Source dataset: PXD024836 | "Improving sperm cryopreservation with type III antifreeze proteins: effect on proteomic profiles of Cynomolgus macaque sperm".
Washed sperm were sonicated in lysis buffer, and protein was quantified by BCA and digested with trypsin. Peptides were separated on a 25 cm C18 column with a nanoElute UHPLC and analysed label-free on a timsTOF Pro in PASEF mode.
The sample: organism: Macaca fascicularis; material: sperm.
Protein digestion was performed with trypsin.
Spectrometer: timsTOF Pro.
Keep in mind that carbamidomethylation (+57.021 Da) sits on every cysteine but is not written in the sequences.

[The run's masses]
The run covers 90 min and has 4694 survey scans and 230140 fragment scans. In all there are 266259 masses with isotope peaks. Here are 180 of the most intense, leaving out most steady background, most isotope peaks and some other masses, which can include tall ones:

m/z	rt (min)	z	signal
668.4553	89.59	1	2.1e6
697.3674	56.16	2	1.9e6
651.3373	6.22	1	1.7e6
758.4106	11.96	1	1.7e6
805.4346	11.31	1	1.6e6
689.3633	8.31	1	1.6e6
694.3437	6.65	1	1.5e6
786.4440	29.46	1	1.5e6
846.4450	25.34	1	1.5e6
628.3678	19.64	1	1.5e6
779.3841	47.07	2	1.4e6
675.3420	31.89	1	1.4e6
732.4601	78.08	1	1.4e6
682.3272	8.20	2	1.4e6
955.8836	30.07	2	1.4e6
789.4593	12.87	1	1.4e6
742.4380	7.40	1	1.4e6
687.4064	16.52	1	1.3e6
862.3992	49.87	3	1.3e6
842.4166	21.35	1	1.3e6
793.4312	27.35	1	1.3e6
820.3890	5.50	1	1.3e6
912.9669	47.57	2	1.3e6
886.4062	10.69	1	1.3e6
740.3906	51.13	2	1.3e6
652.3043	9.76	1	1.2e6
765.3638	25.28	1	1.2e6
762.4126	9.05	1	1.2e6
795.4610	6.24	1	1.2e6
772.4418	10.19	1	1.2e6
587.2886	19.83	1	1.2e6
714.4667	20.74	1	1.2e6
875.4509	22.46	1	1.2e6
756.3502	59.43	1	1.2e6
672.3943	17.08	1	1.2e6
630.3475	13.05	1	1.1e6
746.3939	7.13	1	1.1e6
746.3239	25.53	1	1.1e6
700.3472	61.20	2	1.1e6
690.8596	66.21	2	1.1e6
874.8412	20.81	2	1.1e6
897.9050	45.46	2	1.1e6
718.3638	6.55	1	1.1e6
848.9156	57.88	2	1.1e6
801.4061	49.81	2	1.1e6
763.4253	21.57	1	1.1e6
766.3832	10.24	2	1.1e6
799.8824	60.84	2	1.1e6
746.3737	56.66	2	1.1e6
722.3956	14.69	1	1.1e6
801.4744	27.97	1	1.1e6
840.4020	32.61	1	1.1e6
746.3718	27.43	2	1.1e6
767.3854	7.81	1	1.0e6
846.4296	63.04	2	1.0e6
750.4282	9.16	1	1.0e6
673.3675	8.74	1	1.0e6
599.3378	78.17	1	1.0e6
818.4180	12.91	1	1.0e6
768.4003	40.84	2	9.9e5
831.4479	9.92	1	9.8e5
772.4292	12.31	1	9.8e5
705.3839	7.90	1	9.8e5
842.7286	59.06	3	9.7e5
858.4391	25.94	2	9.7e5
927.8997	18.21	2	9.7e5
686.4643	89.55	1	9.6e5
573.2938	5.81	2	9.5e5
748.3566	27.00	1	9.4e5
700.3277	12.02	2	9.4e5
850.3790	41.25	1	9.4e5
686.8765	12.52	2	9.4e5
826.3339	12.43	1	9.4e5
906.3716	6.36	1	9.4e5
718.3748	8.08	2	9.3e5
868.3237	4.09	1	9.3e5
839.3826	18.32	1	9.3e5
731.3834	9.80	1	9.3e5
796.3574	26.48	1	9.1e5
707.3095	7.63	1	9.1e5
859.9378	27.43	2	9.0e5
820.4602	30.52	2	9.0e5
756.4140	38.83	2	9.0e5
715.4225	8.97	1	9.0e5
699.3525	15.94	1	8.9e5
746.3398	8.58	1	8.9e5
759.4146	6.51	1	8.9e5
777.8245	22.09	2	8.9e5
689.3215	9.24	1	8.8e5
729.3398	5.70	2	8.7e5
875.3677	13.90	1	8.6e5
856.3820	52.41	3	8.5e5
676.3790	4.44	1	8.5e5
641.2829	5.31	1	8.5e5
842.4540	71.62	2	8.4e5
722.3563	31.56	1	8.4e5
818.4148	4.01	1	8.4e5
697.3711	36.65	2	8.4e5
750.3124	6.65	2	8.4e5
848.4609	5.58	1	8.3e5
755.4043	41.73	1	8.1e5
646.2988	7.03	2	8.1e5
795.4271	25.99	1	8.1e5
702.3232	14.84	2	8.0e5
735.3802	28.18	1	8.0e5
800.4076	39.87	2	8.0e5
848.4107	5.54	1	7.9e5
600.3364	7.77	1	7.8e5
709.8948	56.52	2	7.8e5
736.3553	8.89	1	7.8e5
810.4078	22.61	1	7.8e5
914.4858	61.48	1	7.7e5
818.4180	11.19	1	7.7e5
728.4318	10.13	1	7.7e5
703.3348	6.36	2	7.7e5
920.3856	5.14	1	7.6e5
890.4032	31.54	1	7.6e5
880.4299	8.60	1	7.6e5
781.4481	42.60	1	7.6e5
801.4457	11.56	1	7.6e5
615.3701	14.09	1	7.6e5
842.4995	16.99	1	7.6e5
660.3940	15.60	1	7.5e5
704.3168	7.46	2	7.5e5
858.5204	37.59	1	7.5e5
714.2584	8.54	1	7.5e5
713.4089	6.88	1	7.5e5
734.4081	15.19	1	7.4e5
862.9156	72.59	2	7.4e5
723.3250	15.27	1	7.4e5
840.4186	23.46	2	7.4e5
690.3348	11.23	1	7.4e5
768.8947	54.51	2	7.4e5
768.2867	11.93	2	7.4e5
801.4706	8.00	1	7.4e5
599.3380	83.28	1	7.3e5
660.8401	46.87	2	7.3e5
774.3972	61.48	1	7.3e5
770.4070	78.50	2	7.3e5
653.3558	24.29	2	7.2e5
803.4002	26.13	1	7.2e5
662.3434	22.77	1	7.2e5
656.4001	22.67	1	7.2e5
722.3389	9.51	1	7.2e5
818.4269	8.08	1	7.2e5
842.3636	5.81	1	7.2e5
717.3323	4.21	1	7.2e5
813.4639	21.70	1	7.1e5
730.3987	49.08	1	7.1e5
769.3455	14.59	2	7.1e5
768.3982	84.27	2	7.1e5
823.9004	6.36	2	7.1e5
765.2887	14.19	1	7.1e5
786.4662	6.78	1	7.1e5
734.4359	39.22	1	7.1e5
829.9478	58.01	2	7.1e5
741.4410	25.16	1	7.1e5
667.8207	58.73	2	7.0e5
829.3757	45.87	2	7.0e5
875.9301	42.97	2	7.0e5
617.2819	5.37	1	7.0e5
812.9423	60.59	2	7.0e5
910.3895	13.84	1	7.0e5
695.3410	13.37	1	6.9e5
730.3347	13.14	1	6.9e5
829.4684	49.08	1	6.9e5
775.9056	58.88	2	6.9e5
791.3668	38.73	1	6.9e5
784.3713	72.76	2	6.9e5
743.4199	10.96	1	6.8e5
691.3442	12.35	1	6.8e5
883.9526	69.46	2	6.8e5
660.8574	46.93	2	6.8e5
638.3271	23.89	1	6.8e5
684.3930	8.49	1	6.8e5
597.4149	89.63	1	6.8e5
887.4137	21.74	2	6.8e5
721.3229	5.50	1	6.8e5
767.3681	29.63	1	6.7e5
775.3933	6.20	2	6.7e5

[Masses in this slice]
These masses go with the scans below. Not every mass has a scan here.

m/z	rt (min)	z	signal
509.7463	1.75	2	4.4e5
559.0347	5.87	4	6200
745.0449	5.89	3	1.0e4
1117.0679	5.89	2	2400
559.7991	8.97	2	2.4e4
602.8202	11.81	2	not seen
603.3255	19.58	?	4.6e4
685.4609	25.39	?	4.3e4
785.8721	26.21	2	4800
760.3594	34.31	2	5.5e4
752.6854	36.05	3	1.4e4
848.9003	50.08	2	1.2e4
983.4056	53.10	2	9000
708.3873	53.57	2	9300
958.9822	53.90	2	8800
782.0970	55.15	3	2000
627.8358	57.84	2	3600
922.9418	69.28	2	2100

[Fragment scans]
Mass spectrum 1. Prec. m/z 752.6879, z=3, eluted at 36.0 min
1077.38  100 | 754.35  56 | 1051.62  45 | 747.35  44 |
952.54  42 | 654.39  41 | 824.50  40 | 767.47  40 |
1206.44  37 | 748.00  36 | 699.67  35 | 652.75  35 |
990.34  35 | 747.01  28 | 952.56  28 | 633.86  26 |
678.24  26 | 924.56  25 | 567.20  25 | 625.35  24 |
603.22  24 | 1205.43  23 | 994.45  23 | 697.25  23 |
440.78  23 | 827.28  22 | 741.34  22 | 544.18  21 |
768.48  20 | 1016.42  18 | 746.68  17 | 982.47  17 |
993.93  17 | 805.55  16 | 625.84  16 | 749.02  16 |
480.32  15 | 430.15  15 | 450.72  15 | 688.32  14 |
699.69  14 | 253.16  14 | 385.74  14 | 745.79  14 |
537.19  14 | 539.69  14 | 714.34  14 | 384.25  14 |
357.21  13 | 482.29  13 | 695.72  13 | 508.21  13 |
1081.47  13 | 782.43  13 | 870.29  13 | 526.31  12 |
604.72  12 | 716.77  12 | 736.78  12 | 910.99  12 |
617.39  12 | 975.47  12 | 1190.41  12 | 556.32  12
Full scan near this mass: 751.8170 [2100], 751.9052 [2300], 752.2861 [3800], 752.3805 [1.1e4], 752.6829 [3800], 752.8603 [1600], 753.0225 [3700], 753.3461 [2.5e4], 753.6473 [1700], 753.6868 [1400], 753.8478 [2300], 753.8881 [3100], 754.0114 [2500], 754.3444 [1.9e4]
Assignment: IRPISSIGQVQSYMEHHCN
P(correct): 0.99
Marked peaks:
- 253.16: b2-NH3
- 430.15: y3
- 480.32: b4
- 526.31: b10++
- 567.20: y4
- 603.22: y9++
- 625.35: b12-NH3++
- 633.86: b12++
- 652.75: y10++
- 654.39: b6
- 678.24: y5-H2O
- 736.78: y12-NH3++
- 746.68: parent-H2O+++
- 747.01: parent-NH3+++
- 747.35: parent-NH3+++ iso1
- 767.47: b7
- 824.50: b8
- 827.28: y6
- 952.56: b9
- 982.47: b17++
- 990.34: y7
- 993.93: y17++
- 1051.62: b10
- 1077.38: y8
- 1205.43: y9

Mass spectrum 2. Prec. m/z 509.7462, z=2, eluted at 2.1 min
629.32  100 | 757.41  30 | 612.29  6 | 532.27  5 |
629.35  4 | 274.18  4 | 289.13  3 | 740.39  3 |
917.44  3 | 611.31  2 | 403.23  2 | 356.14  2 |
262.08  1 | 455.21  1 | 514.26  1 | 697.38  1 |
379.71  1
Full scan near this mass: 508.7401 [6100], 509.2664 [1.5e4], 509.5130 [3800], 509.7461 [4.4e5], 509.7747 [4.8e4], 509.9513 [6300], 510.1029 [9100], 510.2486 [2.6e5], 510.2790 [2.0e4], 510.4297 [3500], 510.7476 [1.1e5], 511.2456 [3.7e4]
Assignment: TCKPEEVR
P(correct): 0.99
Marked peaks:
- 262.08: b2
- 274.18: y2
- 289.13: internal CK
- 356.14: internal PEE
- 403.23: y3
- 455.21: internal PEEV
- 514.26: y4-H2O
- 532.27: y4
- 611.31: y5-H2O
- 612.29: y5-NH3
- 629.32: y5
- 740.39: y6-NH3
- 757.41: y6
- 917.44: y7

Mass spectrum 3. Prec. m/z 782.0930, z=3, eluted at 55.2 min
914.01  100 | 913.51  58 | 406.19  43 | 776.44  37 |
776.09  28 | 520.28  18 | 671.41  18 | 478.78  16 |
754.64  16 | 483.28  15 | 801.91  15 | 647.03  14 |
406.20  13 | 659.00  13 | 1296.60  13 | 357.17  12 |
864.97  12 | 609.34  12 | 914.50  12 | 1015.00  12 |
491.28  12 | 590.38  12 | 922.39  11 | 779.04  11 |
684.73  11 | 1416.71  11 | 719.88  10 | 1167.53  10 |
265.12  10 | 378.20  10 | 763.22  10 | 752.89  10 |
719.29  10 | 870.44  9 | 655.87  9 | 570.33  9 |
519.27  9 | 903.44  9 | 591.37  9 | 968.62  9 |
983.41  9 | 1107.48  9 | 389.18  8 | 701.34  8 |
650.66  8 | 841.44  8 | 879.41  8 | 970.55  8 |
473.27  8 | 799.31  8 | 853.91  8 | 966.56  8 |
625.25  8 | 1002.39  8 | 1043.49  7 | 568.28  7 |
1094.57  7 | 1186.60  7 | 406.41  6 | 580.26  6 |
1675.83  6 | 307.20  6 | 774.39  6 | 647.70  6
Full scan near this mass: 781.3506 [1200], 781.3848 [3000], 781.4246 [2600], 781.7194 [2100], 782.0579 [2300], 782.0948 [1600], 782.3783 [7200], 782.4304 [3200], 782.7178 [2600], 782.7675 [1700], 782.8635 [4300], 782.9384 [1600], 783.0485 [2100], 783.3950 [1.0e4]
Assignment: EYLIPHSYYPLKPEIILQK
P(correct): 0.90
Marked peaks:
- 265.12: a2
- 378.20: a3
- 406.19: b3
- 491.28: a4
- 519.27: b4
- 647.03: y16+++
- 671.41: y11++
- 684.73: y17+++
- 752.89: b12++
- 776.09: parent-H2O+++
- 776.44: parent-NH3+++
- 864.97: y14++
- 913.51: y15++
- 914.01: y15++ iso1
- 968.62: y8

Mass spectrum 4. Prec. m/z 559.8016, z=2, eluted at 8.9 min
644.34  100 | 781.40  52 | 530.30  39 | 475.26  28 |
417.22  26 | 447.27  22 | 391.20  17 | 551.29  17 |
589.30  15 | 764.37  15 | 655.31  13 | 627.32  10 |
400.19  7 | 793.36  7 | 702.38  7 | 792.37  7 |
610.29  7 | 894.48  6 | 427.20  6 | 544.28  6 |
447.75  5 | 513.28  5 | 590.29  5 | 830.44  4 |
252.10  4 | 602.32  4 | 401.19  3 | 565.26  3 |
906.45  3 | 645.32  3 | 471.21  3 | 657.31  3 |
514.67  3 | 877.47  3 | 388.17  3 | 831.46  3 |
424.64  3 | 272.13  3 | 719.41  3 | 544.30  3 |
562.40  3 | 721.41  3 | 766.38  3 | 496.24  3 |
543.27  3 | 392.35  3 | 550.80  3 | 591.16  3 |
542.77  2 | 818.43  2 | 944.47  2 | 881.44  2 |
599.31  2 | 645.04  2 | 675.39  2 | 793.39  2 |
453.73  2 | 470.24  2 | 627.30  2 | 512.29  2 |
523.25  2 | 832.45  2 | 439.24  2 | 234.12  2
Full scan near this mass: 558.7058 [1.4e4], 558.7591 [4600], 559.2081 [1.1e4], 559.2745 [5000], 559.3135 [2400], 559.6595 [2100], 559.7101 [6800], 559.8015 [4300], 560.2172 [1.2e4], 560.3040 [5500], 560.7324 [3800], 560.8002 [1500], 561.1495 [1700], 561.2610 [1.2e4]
Assignment: [Glu->pyro-Glu]-EILHNLQNR
P(correct): 0.70
Marked peaks:
- 252.10: internal HN
- 391.20: y6++
- 400.19: y3-NH3
- 417.22: y3
- 447.27: a4
- 447.75: y7++
- 475.26: b4
- 512.29: y4-H2O
- 530.30: y4
- 550.80: parent-H2O++
- 551.29: parent-NH3++
- 589.30: b5
- 627.32: y5-NH3
- 644.34: y5
- 702.38: b6
- 764.37: y6-NH3
- 781.40: y6
- 830.44: b7
- 894.48: y7
- 944.47: b8

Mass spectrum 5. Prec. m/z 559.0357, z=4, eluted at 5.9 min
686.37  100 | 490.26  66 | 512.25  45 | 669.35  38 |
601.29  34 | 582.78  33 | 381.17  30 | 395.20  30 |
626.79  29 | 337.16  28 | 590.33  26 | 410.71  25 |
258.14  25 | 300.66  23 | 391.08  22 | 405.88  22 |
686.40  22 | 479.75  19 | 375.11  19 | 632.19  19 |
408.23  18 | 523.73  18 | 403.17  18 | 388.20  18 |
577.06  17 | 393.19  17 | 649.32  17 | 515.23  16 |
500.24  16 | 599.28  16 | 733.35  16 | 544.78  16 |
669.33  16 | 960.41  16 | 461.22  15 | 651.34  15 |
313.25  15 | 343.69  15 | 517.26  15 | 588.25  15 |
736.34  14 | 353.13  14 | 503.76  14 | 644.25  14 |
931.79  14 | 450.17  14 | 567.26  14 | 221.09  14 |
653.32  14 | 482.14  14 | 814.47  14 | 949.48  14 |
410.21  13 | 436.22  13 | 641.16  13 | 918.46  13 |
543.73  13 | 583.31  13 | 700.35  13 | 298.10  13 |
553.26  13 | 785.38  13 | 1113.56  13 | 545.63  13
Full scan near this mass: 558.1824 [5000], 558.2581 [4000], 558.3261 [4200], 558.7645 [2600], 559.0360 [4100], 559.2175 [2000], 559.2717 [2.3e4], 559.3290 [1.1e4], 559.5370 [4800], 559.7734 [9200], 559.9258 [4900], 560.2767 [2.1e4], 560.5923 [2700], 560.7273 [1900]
Assignment: AQHVFQHAVSQEGKPVTNQK
P(correct): 0.90
Marked peaks:
- 258.14: y2-NH3
- 337.16: b3
- 343.69: y6++
- 395.20: internal HAVS
- 405.88: y11+++
- 408.23: a4
- 436.22: b4
- 490.26: y4
- 512.25: internal QHVF
- 553.26: b10++
- 649.32: y12-NH3++
- 669.35: y6-NH3
- 686.37: y6
- 814.47: y7

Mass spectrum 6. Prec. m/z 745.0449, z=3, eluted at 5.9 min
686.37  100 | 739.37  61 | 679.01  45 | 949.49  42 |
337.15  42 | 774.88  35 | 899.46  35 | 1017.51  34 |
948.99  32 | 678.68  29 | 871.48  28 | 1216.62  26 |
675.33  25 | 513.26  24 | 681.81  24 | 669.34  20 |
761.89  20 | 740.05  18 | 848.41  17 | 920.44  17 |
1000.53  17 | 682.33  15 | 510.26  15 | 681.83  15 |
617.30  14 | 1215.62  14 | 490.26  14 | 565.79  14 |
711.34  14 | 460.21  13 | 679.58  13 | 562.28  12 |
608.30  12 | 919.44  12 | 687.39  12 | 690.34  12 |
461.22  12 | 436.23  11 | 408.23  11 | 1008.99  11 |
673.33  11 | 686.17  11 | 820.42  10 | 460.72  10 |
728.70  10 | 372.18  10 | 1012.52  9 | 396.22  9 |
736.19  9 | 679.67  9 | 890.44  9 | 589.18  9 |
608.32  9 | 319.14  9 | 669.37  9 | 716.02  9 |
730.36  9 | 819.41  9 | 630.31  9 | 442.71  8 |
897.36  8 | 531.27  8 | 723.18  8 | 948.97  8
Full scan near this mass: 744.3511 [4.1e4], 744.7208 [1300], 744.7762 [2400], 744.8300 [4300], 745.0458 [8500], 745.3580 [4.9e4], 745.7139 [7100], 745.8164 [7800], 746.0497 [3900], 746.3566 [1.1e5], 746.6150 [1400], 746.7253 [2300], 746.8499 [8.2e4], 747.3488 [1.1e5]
Same neutral mass as scan 5, in a different charge state and at about the same time. Shared peaks include that scan's b3, b4, y4 and y6.
Assignment: AQHVFQHAVSQEGKPVTNQK
P(correct): 0.99
Marked peaks:
- 337.15: b3
- 372.18: y3-NH3
- 408.23: a4
- 436.23: b4
- 490.26: y4
- 608.30: b11-H2O++
- 608.32: y11++
- 617.30: b11++
- 669.34: y6-NH3
- 678.68: y18+++
- 679.01: y18+++ iso1
- 681.83: b12++
- 682.33: b12++ iso1
- 686.37: y6
- 711.34: b6
- 739.37: parent-NH3+++
- 761.89: y14++
- 848.41: b7
- 871.48: y8
- 890.44: y16-H2O++
- 899.46: y16++
- 919.44: b8
- 948.99: y17++
- 949.49: y17++ iso1
- 1000.53: y9
- 1008.99: y18-NH3++
- 1017.51: y18++
- 1215.62: y11

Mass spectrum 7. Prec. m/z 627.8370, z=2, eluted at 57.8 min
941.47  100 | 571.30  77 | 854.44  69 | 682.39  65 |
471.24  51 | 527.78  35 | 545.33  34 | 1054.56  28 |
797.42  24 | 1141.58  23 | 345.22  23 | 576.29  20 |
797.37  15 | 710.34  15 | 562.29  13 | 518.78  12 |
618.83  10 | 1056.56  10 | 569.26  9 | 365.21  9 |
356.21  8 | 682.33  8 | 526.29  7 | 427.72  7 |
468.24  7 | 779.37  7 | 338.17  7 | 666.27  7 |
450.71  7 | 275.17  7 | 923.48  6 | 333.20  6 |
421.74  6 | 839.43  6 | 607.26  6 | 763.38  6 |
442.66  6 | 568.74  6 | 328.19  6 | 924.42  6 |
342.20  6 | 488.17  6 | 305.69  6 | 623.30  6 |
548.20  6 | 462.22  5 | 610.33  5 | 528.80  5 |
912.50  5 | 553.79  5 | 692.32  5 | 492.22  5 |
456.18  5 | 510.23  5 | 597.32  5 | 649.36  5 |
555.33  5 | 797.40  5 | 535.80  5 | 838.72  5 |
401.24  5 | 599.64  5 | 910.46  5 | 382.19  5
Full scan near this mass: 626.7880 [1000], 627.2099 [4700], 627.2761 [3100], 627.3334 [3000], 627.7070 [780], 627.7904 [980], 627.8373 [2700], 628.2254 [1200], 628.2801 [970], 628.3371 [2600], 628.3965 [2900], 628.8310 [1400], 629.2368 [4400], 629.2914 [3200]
Assignment: ISLSGDHSIIGR
P(correct): 0.99
Marked peaks:
- 328.19: y3-NH3
- 345.22: y3
- 401.24: b4
- 427.72: y8++
- 471.24: y9++
- 518.78: y10-H2O++
- 527.78: y10++
- 545.33: y5
- 562.29: y11-H2O++
- 571.30: y11++
- 618.83: parent-H2O++
- 682.39: y6
- 692.32: b7-H2O
- 710.34: b7
- 779.37: b8-H2O
- 797.37: b8
- 797.42: y7
- 854.44: y8
- 910.46: b9
- 941.47: y9
- 1054.56: y10
- 1141.58: y11

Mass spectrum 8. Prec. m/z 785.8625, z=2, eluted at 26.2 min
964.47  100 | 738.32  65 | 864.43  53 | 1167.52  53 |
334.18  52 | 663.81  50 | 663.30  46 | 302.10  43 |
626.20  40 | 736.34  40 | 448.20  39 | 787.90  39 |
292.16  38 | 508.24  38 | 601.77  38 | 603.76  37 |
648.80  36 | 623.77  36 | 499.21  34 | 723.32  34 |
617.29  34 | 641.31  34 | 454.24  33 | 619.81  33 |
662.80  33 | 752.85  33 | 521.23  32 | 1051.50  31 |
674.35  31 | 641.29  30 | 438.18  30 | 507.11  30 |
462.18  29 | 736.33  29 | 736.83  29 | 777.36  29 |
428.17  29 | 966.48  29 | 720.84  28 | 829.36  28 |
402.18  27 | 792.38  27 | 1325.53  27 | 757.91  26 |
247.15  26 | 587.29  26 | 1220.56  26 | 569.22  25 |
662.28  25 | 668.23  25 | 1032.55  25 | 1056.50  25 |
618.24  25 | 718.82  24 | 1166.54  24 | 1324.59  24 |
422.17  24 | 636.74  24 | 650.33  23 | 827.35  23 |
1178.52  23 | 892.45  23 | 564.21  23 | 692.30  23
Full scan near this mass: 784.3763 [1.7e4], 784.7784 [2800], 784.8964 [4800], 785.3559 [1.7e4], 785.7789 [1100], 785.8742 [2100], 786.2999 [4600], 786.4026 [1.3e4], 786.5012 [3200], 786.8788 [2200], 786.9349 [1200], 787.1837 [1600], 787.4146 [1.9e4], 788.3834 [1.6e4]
Assignment: VFSAN[Deamidated]STAACTELAK
P(correct): 0.98
Marked peaks:
- 247.15: b2
- 334.18: b3
- 662.80: y13++
- 736.34: y14++
- 777.36: parent-NH3++
- 792.38: y7
- 964.47: y9
- 1051.50: y10
- 1166.54: y11
- 1220.56: y12-NH3
- 1324.59: y13

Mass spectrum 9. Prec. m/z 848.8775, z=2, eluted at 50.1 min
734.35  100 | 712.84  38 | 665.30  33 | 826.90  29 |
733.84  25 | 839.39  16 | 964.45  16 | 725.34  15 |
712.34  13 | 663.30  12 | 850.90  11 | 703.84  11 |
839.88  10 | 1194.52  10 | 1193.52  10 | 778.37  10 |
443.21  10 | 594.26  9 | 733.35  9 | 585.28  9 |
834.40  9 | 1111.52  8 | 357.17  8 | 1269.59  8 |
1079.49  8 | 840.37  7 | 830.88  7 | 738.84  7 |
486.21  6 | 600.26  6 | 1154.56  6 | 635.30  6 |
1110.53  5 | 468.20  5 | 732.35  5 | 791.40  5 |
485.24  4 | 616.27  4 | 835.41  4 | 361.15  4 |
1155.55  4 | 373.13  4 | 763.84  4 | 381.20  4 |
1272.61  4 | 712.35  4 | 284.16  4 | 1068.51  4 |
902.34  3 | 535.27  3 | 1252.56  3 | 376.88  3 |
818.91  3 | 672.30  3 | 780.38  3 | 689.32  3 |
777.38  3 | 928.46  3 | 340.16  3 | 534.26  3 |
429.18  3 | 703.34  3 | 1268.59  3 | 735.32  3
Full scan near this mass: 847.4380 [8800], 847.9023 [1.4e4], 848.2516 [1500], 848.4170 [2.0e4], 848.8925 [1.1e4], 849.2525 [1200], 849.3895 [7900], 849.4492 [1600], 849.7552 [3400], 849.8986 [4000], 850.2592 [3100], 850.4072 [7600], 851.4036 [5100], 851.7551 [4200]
Assignment: DSTSLNDWLACTSAR
P(correct): 0.90
Marked peaks:
- 373.13: b4-H2O
- 486.21: b5-H2O
- 594.26: y5
- 600.26: b6-H2O
- 665.30: y6
- 738.84: y13-H2O++
- 778.37: y7
- 839.88: parent-H2O++
- 840.37: parent-NH3++
- 902.34: b8-NH3
- 964.45: y8
- 1079.49: y9
- 1193.52: y10
- 1194.52: y10 iso1

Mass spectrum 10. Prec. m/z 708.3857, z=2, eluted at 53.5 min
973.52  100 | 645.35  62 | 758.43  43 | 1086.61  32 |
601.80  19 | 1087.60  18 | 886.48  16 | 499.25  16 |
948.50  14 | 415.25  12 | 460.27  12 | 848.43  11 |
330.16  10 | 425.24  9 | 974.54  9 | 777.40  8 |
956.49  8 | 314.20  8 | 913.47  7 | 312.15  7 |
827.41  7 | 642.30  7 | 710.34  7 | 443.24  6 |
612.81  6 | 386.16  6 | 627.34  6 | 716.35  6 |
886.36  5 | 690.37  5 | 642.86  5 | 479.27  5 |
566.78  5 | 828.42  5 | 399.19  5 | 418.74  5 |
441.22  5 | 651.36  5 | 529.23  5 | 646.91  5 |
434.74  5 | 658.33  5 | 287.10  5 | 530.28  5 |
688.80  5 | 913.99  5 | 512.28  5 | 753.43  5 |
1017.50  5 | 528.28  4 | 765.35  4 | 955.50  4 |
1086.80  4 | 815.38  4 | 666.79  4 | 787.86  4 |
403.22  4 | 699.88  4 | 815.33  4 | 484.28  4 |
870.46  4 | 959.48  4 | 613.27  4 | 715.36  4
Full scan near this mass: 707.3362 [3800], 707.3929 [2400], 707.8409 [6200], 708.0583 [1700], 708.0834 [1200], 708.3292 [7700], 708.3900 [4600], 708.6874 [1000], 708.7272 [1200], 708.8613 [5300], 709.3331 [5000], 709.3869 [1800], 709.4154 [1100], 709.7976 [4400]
Assignment: ESILSQIGQEALK
P(correct): 0.99
Marked peaks:
- 312.15: b3-H2O
- 314.20: y3-NH3
- 330.16: b3
- 386.16: internal GQEA
- 415.25: a4
- 425.24: b4-H2O
- 434.74: y8-H2O++
- 443.24: b4
- 460.27: y4
- 530.28: b5
- 627.34: y6-H2O
- 645.35: y6
- 658.33: b6
- 699.88: parent-NH3++
- 758.43: y7
- 886.48: y8
- 955.50: y9-H2O
- 956.49: b9
- 973.52: y9
- 1086.61: y10

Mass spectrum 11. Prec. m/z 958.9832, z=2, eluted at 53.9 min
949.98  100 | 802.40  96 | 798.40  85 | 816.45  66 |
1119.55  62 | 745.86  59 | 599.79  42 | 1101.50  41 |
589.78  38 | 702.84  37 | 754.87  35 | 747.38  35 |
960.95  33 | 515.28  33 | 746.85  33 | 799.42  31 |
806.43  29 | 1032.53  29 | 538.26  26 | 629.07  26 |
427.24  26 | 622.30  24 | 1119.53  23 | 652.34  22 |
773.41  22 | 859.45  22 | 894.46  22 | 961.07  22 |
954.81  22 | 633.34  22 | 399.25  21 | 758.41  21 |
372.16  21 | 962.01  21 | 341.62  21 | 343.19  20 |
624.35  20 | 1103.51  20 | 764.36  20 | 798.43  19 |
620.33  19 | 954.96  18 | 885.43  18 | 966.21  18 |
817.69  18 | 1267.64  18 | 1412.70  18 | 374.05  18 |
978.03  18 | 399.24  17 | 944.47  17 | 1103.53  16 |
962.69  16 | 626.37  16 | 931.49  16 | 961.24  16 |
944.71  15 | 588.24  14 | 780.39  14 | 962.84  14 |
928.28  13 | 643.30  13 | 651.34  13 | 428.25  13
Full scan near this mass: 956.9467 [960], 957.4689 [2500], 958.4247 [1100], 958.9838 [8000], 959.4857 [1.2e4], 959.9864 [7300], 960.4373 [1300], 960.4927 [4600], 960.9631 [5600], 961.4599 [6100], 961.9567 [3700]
Assignment: EAILSHFSTDPVAASIMK
P(correct): 0.99
Marked peaks:
- 343.19: internal AASI
- 372.16: internal SHF
- 399.25: a4
- 427.24: b4
- 599.79: b11++
- 620.33: y6
- 633.34: b6-H2O
- 651.34: b6
- 745.86: y14++
- 754.87: b15-H2O++
- 780.39: b7-H2O
- 798.43: b7
- 799.42: y8-NH3
- 802.40: y15++
- 816.45: y8
- 885.43: b8
- 894.46: y17++
- 931.49: y9
- 949.98: parent-H2O++
- 1032.53: y10
- 1101.50: b10
- 1119.55: y11

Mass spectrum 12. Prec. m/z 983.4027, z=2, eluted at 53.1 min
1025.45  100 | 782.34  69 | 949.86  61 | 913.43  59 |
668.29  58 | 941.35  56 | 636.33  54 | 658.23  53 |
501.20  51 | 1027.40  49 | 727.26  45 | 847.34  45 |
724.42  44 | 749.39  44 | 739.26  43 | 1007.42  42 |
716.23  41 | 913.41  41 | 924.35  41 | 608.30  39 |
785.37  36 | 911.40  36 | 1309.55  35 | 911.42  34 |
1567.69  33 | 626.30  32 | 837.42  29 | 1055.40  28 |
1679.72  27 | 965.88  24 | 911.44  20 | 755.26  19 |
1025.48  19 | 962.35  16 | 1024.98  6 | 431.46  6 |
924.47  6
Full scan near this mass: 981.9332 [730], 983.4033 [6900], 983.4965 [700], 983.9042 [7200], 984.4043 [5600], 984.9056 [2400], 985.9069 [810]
Assignment: SCESQYSVNPELATMSY
P(correct): 0.90
Marked peaks:
- 501.20: y4
- 755.26: b6
- 911.42: y8
- 1025.45: y9
- 1055.40: b9
- 1679.72: b15-H2O

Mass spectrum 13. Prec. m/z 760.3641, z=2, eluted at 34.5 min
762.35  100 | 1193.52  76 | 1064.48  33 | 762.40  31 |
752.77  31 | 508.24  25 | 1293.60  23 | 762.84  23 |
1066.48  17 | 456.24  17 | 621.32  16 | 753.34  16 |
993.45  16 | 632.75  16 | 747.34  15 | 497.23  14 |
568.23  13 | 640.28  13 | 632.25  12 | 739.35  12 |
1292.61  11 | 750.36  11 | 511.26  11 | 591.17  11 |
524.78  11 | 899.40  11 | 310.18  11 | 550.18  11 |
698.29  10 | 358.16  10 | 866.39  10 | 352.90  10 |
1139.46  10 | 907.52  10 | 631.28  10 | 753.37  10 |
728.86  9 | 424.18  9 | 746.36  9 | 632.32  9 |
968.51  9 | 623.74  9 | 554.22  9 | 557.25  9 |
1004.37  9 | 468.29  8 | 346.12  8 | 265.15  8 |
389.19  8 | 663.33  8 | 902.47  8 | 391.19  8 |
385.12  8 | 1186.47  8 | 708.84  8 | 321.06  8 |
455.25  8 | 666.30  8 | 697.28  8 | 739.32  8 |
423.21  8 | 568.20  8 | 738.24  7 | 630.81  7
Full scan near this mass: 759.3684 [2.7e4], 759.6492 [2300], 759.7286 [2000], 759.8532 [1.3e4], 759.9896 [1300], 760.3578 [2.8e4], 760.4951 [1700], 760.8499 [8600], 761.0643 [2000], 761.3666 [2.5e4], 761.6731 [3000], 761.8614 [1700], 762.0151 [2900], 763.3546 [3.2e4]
Assignment: NLVEAQDEITEMK
P(correct): 0.99
Marked peaks:
- 456.24: b4
- 497.23: y8++
- 508.24: y4
- 621.32: y5
- 750.36: y6
- 753.34: b7-NH3
- 899.40: b8
- 993.45: y8
- 1064.48: y9
- 1193.52: y10

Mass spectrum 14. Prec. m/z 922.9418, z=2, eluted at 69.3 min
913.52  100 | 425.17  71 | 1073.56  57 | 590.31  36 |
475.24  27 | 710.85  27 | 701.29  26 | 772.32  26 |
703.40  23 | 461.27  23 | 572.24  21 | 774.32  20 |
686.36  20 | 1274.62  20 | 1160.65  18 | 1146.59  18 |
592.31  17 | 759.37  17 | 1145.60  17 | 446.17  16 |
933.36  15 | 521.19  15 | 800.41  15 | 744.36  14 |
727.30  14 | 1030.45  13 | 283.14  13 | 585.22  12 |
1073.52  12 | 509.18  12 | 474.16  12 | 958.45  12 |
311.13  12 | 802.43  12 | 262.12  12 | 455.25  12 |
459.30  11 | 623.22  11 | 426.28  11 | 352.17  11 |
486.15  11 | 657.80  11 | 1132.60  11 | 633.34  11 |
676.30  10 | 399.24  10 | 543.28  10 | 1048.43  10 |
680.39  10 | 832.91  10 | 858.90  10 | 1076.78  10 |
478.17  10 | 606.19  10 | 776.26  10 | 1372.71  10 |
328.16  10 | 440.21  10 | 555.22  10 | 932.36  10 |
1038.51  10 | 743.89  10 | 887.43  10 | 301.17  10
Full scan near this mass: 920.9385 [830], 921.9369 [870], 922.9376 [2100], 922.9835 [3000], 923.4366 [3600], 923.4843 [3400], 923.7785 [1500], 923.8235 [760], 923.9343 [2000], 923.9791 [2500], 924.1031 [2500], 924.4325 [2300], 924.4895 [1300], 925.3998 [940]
Assignment: YFNFEACPLLENISK
P(correct): 0.99
Marked peaks:
- 283.14: a2
- 311.13: b2
- 425.17: b3
- 461.27: y4
- 555.22: b4-NH3
- 572.24: b4
- 590.31: y5
- 680.39: internal PLLENI
- 686.36: y6-NH3
- 701.29: b5
- 703.40: y6
- 710.85: y12++
- 759.37: y13-NH3++
- 772.32: b6
- 832.91: y14-NH3++
- 913.52: y8
- 932.36: b7
- 1073.56: y9

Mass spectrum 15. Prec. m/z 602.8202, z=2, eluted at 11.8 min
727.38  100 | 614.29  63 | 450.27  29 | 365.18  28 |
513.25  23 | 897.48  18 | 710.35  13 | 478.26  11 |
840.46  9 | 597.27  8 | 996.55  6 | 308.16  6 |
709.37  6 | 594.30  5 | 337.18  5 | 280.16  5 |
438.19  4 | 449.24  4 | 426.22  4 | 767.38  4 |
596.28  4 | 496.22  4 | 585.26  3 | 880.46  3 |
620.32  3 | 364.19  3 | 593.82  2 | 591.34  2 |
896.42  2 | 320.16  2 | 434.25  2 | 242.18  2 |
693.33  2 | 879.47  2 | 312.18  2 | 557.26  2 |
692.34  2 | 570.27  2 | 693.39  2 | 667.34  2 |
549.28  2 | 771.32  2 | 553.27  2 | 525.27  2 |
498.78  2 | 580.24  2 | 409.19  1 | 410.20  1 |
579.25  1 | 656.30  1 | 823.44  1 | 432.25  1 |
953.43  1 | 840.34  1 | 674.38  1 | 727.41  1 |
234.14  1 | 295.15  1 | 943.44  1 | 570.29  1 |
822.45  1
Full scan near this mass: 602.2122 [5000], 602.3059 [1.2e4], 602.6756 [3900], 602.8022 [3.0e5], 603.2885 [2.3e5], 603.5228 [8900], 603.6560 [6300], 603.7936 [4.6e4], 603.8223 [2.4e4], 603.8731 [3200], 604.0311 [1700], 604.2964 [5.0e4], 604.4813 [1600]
Assignment: [Glu->pyro-Glu]-EPVGILTSNHR
P(correct): 0.75
Marked peaks:
- 280.16: a3
- 295.15: y2-NH3
- 308.16: b3
- 312.18: y2
- 337.18: a4
- 364.19: y6++
- 365.18: b4
- 409.19: y3-NH3
- 426.22: y3
- 449.24: y8++
- 450.27: a5
- 478.26: b5
- 496.22: y4-NH3
- 498.78: y9++
- 513.25: y4
- 591.34: b6
- 593.82: parent-H2O++
- 594.30: parent-NH3++
- 596.28: y5-H2O
- 597.27: y5-NH3
- 614.29: y5
- 674.38: b7-H2O
- 709.37: y6-H2O
- 710.35: y6-NH3
- 727.38: y6
- 822.45: y7-H2O
- 823.44: y7-NH3
- 840.46: y7
- 879.47: y8-H2O
- 880.46: y8-NH3
- 897.48: y8
- 996.55: y9

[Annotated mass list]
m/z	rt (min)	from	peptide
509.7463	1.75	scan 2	TCKPEEVR
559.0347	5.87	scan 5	AQHVFQHAVSQEGKPVTNQK
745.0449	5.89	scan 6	AQHVFQHAVSQEGKPVTNQK
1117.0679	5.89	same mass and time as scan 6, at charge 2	AQHVFQHAVSQEGKPVTNQK
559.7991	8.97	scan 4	[Glu->pyro-Glu]-EILHNLQNR (uncertain)
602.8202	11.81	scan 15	[Glu->pyro-Glu]-EPVGILTSNHR (uncertain)
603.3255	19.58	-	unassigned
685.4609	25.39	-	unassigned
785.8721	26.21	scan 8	VFSAN[Deamidated]STAACTELAK
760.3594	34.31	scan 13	NLVEAQDEITEMK
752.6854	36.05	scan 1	IRPISSIGQVQSYMEHHCN
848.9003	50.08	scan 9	DSTSLNDWLACTSAR
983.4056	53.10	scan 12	SCESQYSVNPELATMSY
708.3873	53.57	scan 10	ESILSQIGQEALK
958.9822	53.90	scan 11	EAILSHFSTDPVAASIMK
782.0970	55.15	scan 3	EYLIPHSYYPLKPEIILQK
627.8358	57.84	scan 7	ISLSGDHSIIGR
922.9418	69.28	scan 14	YFNFEACPLLENISK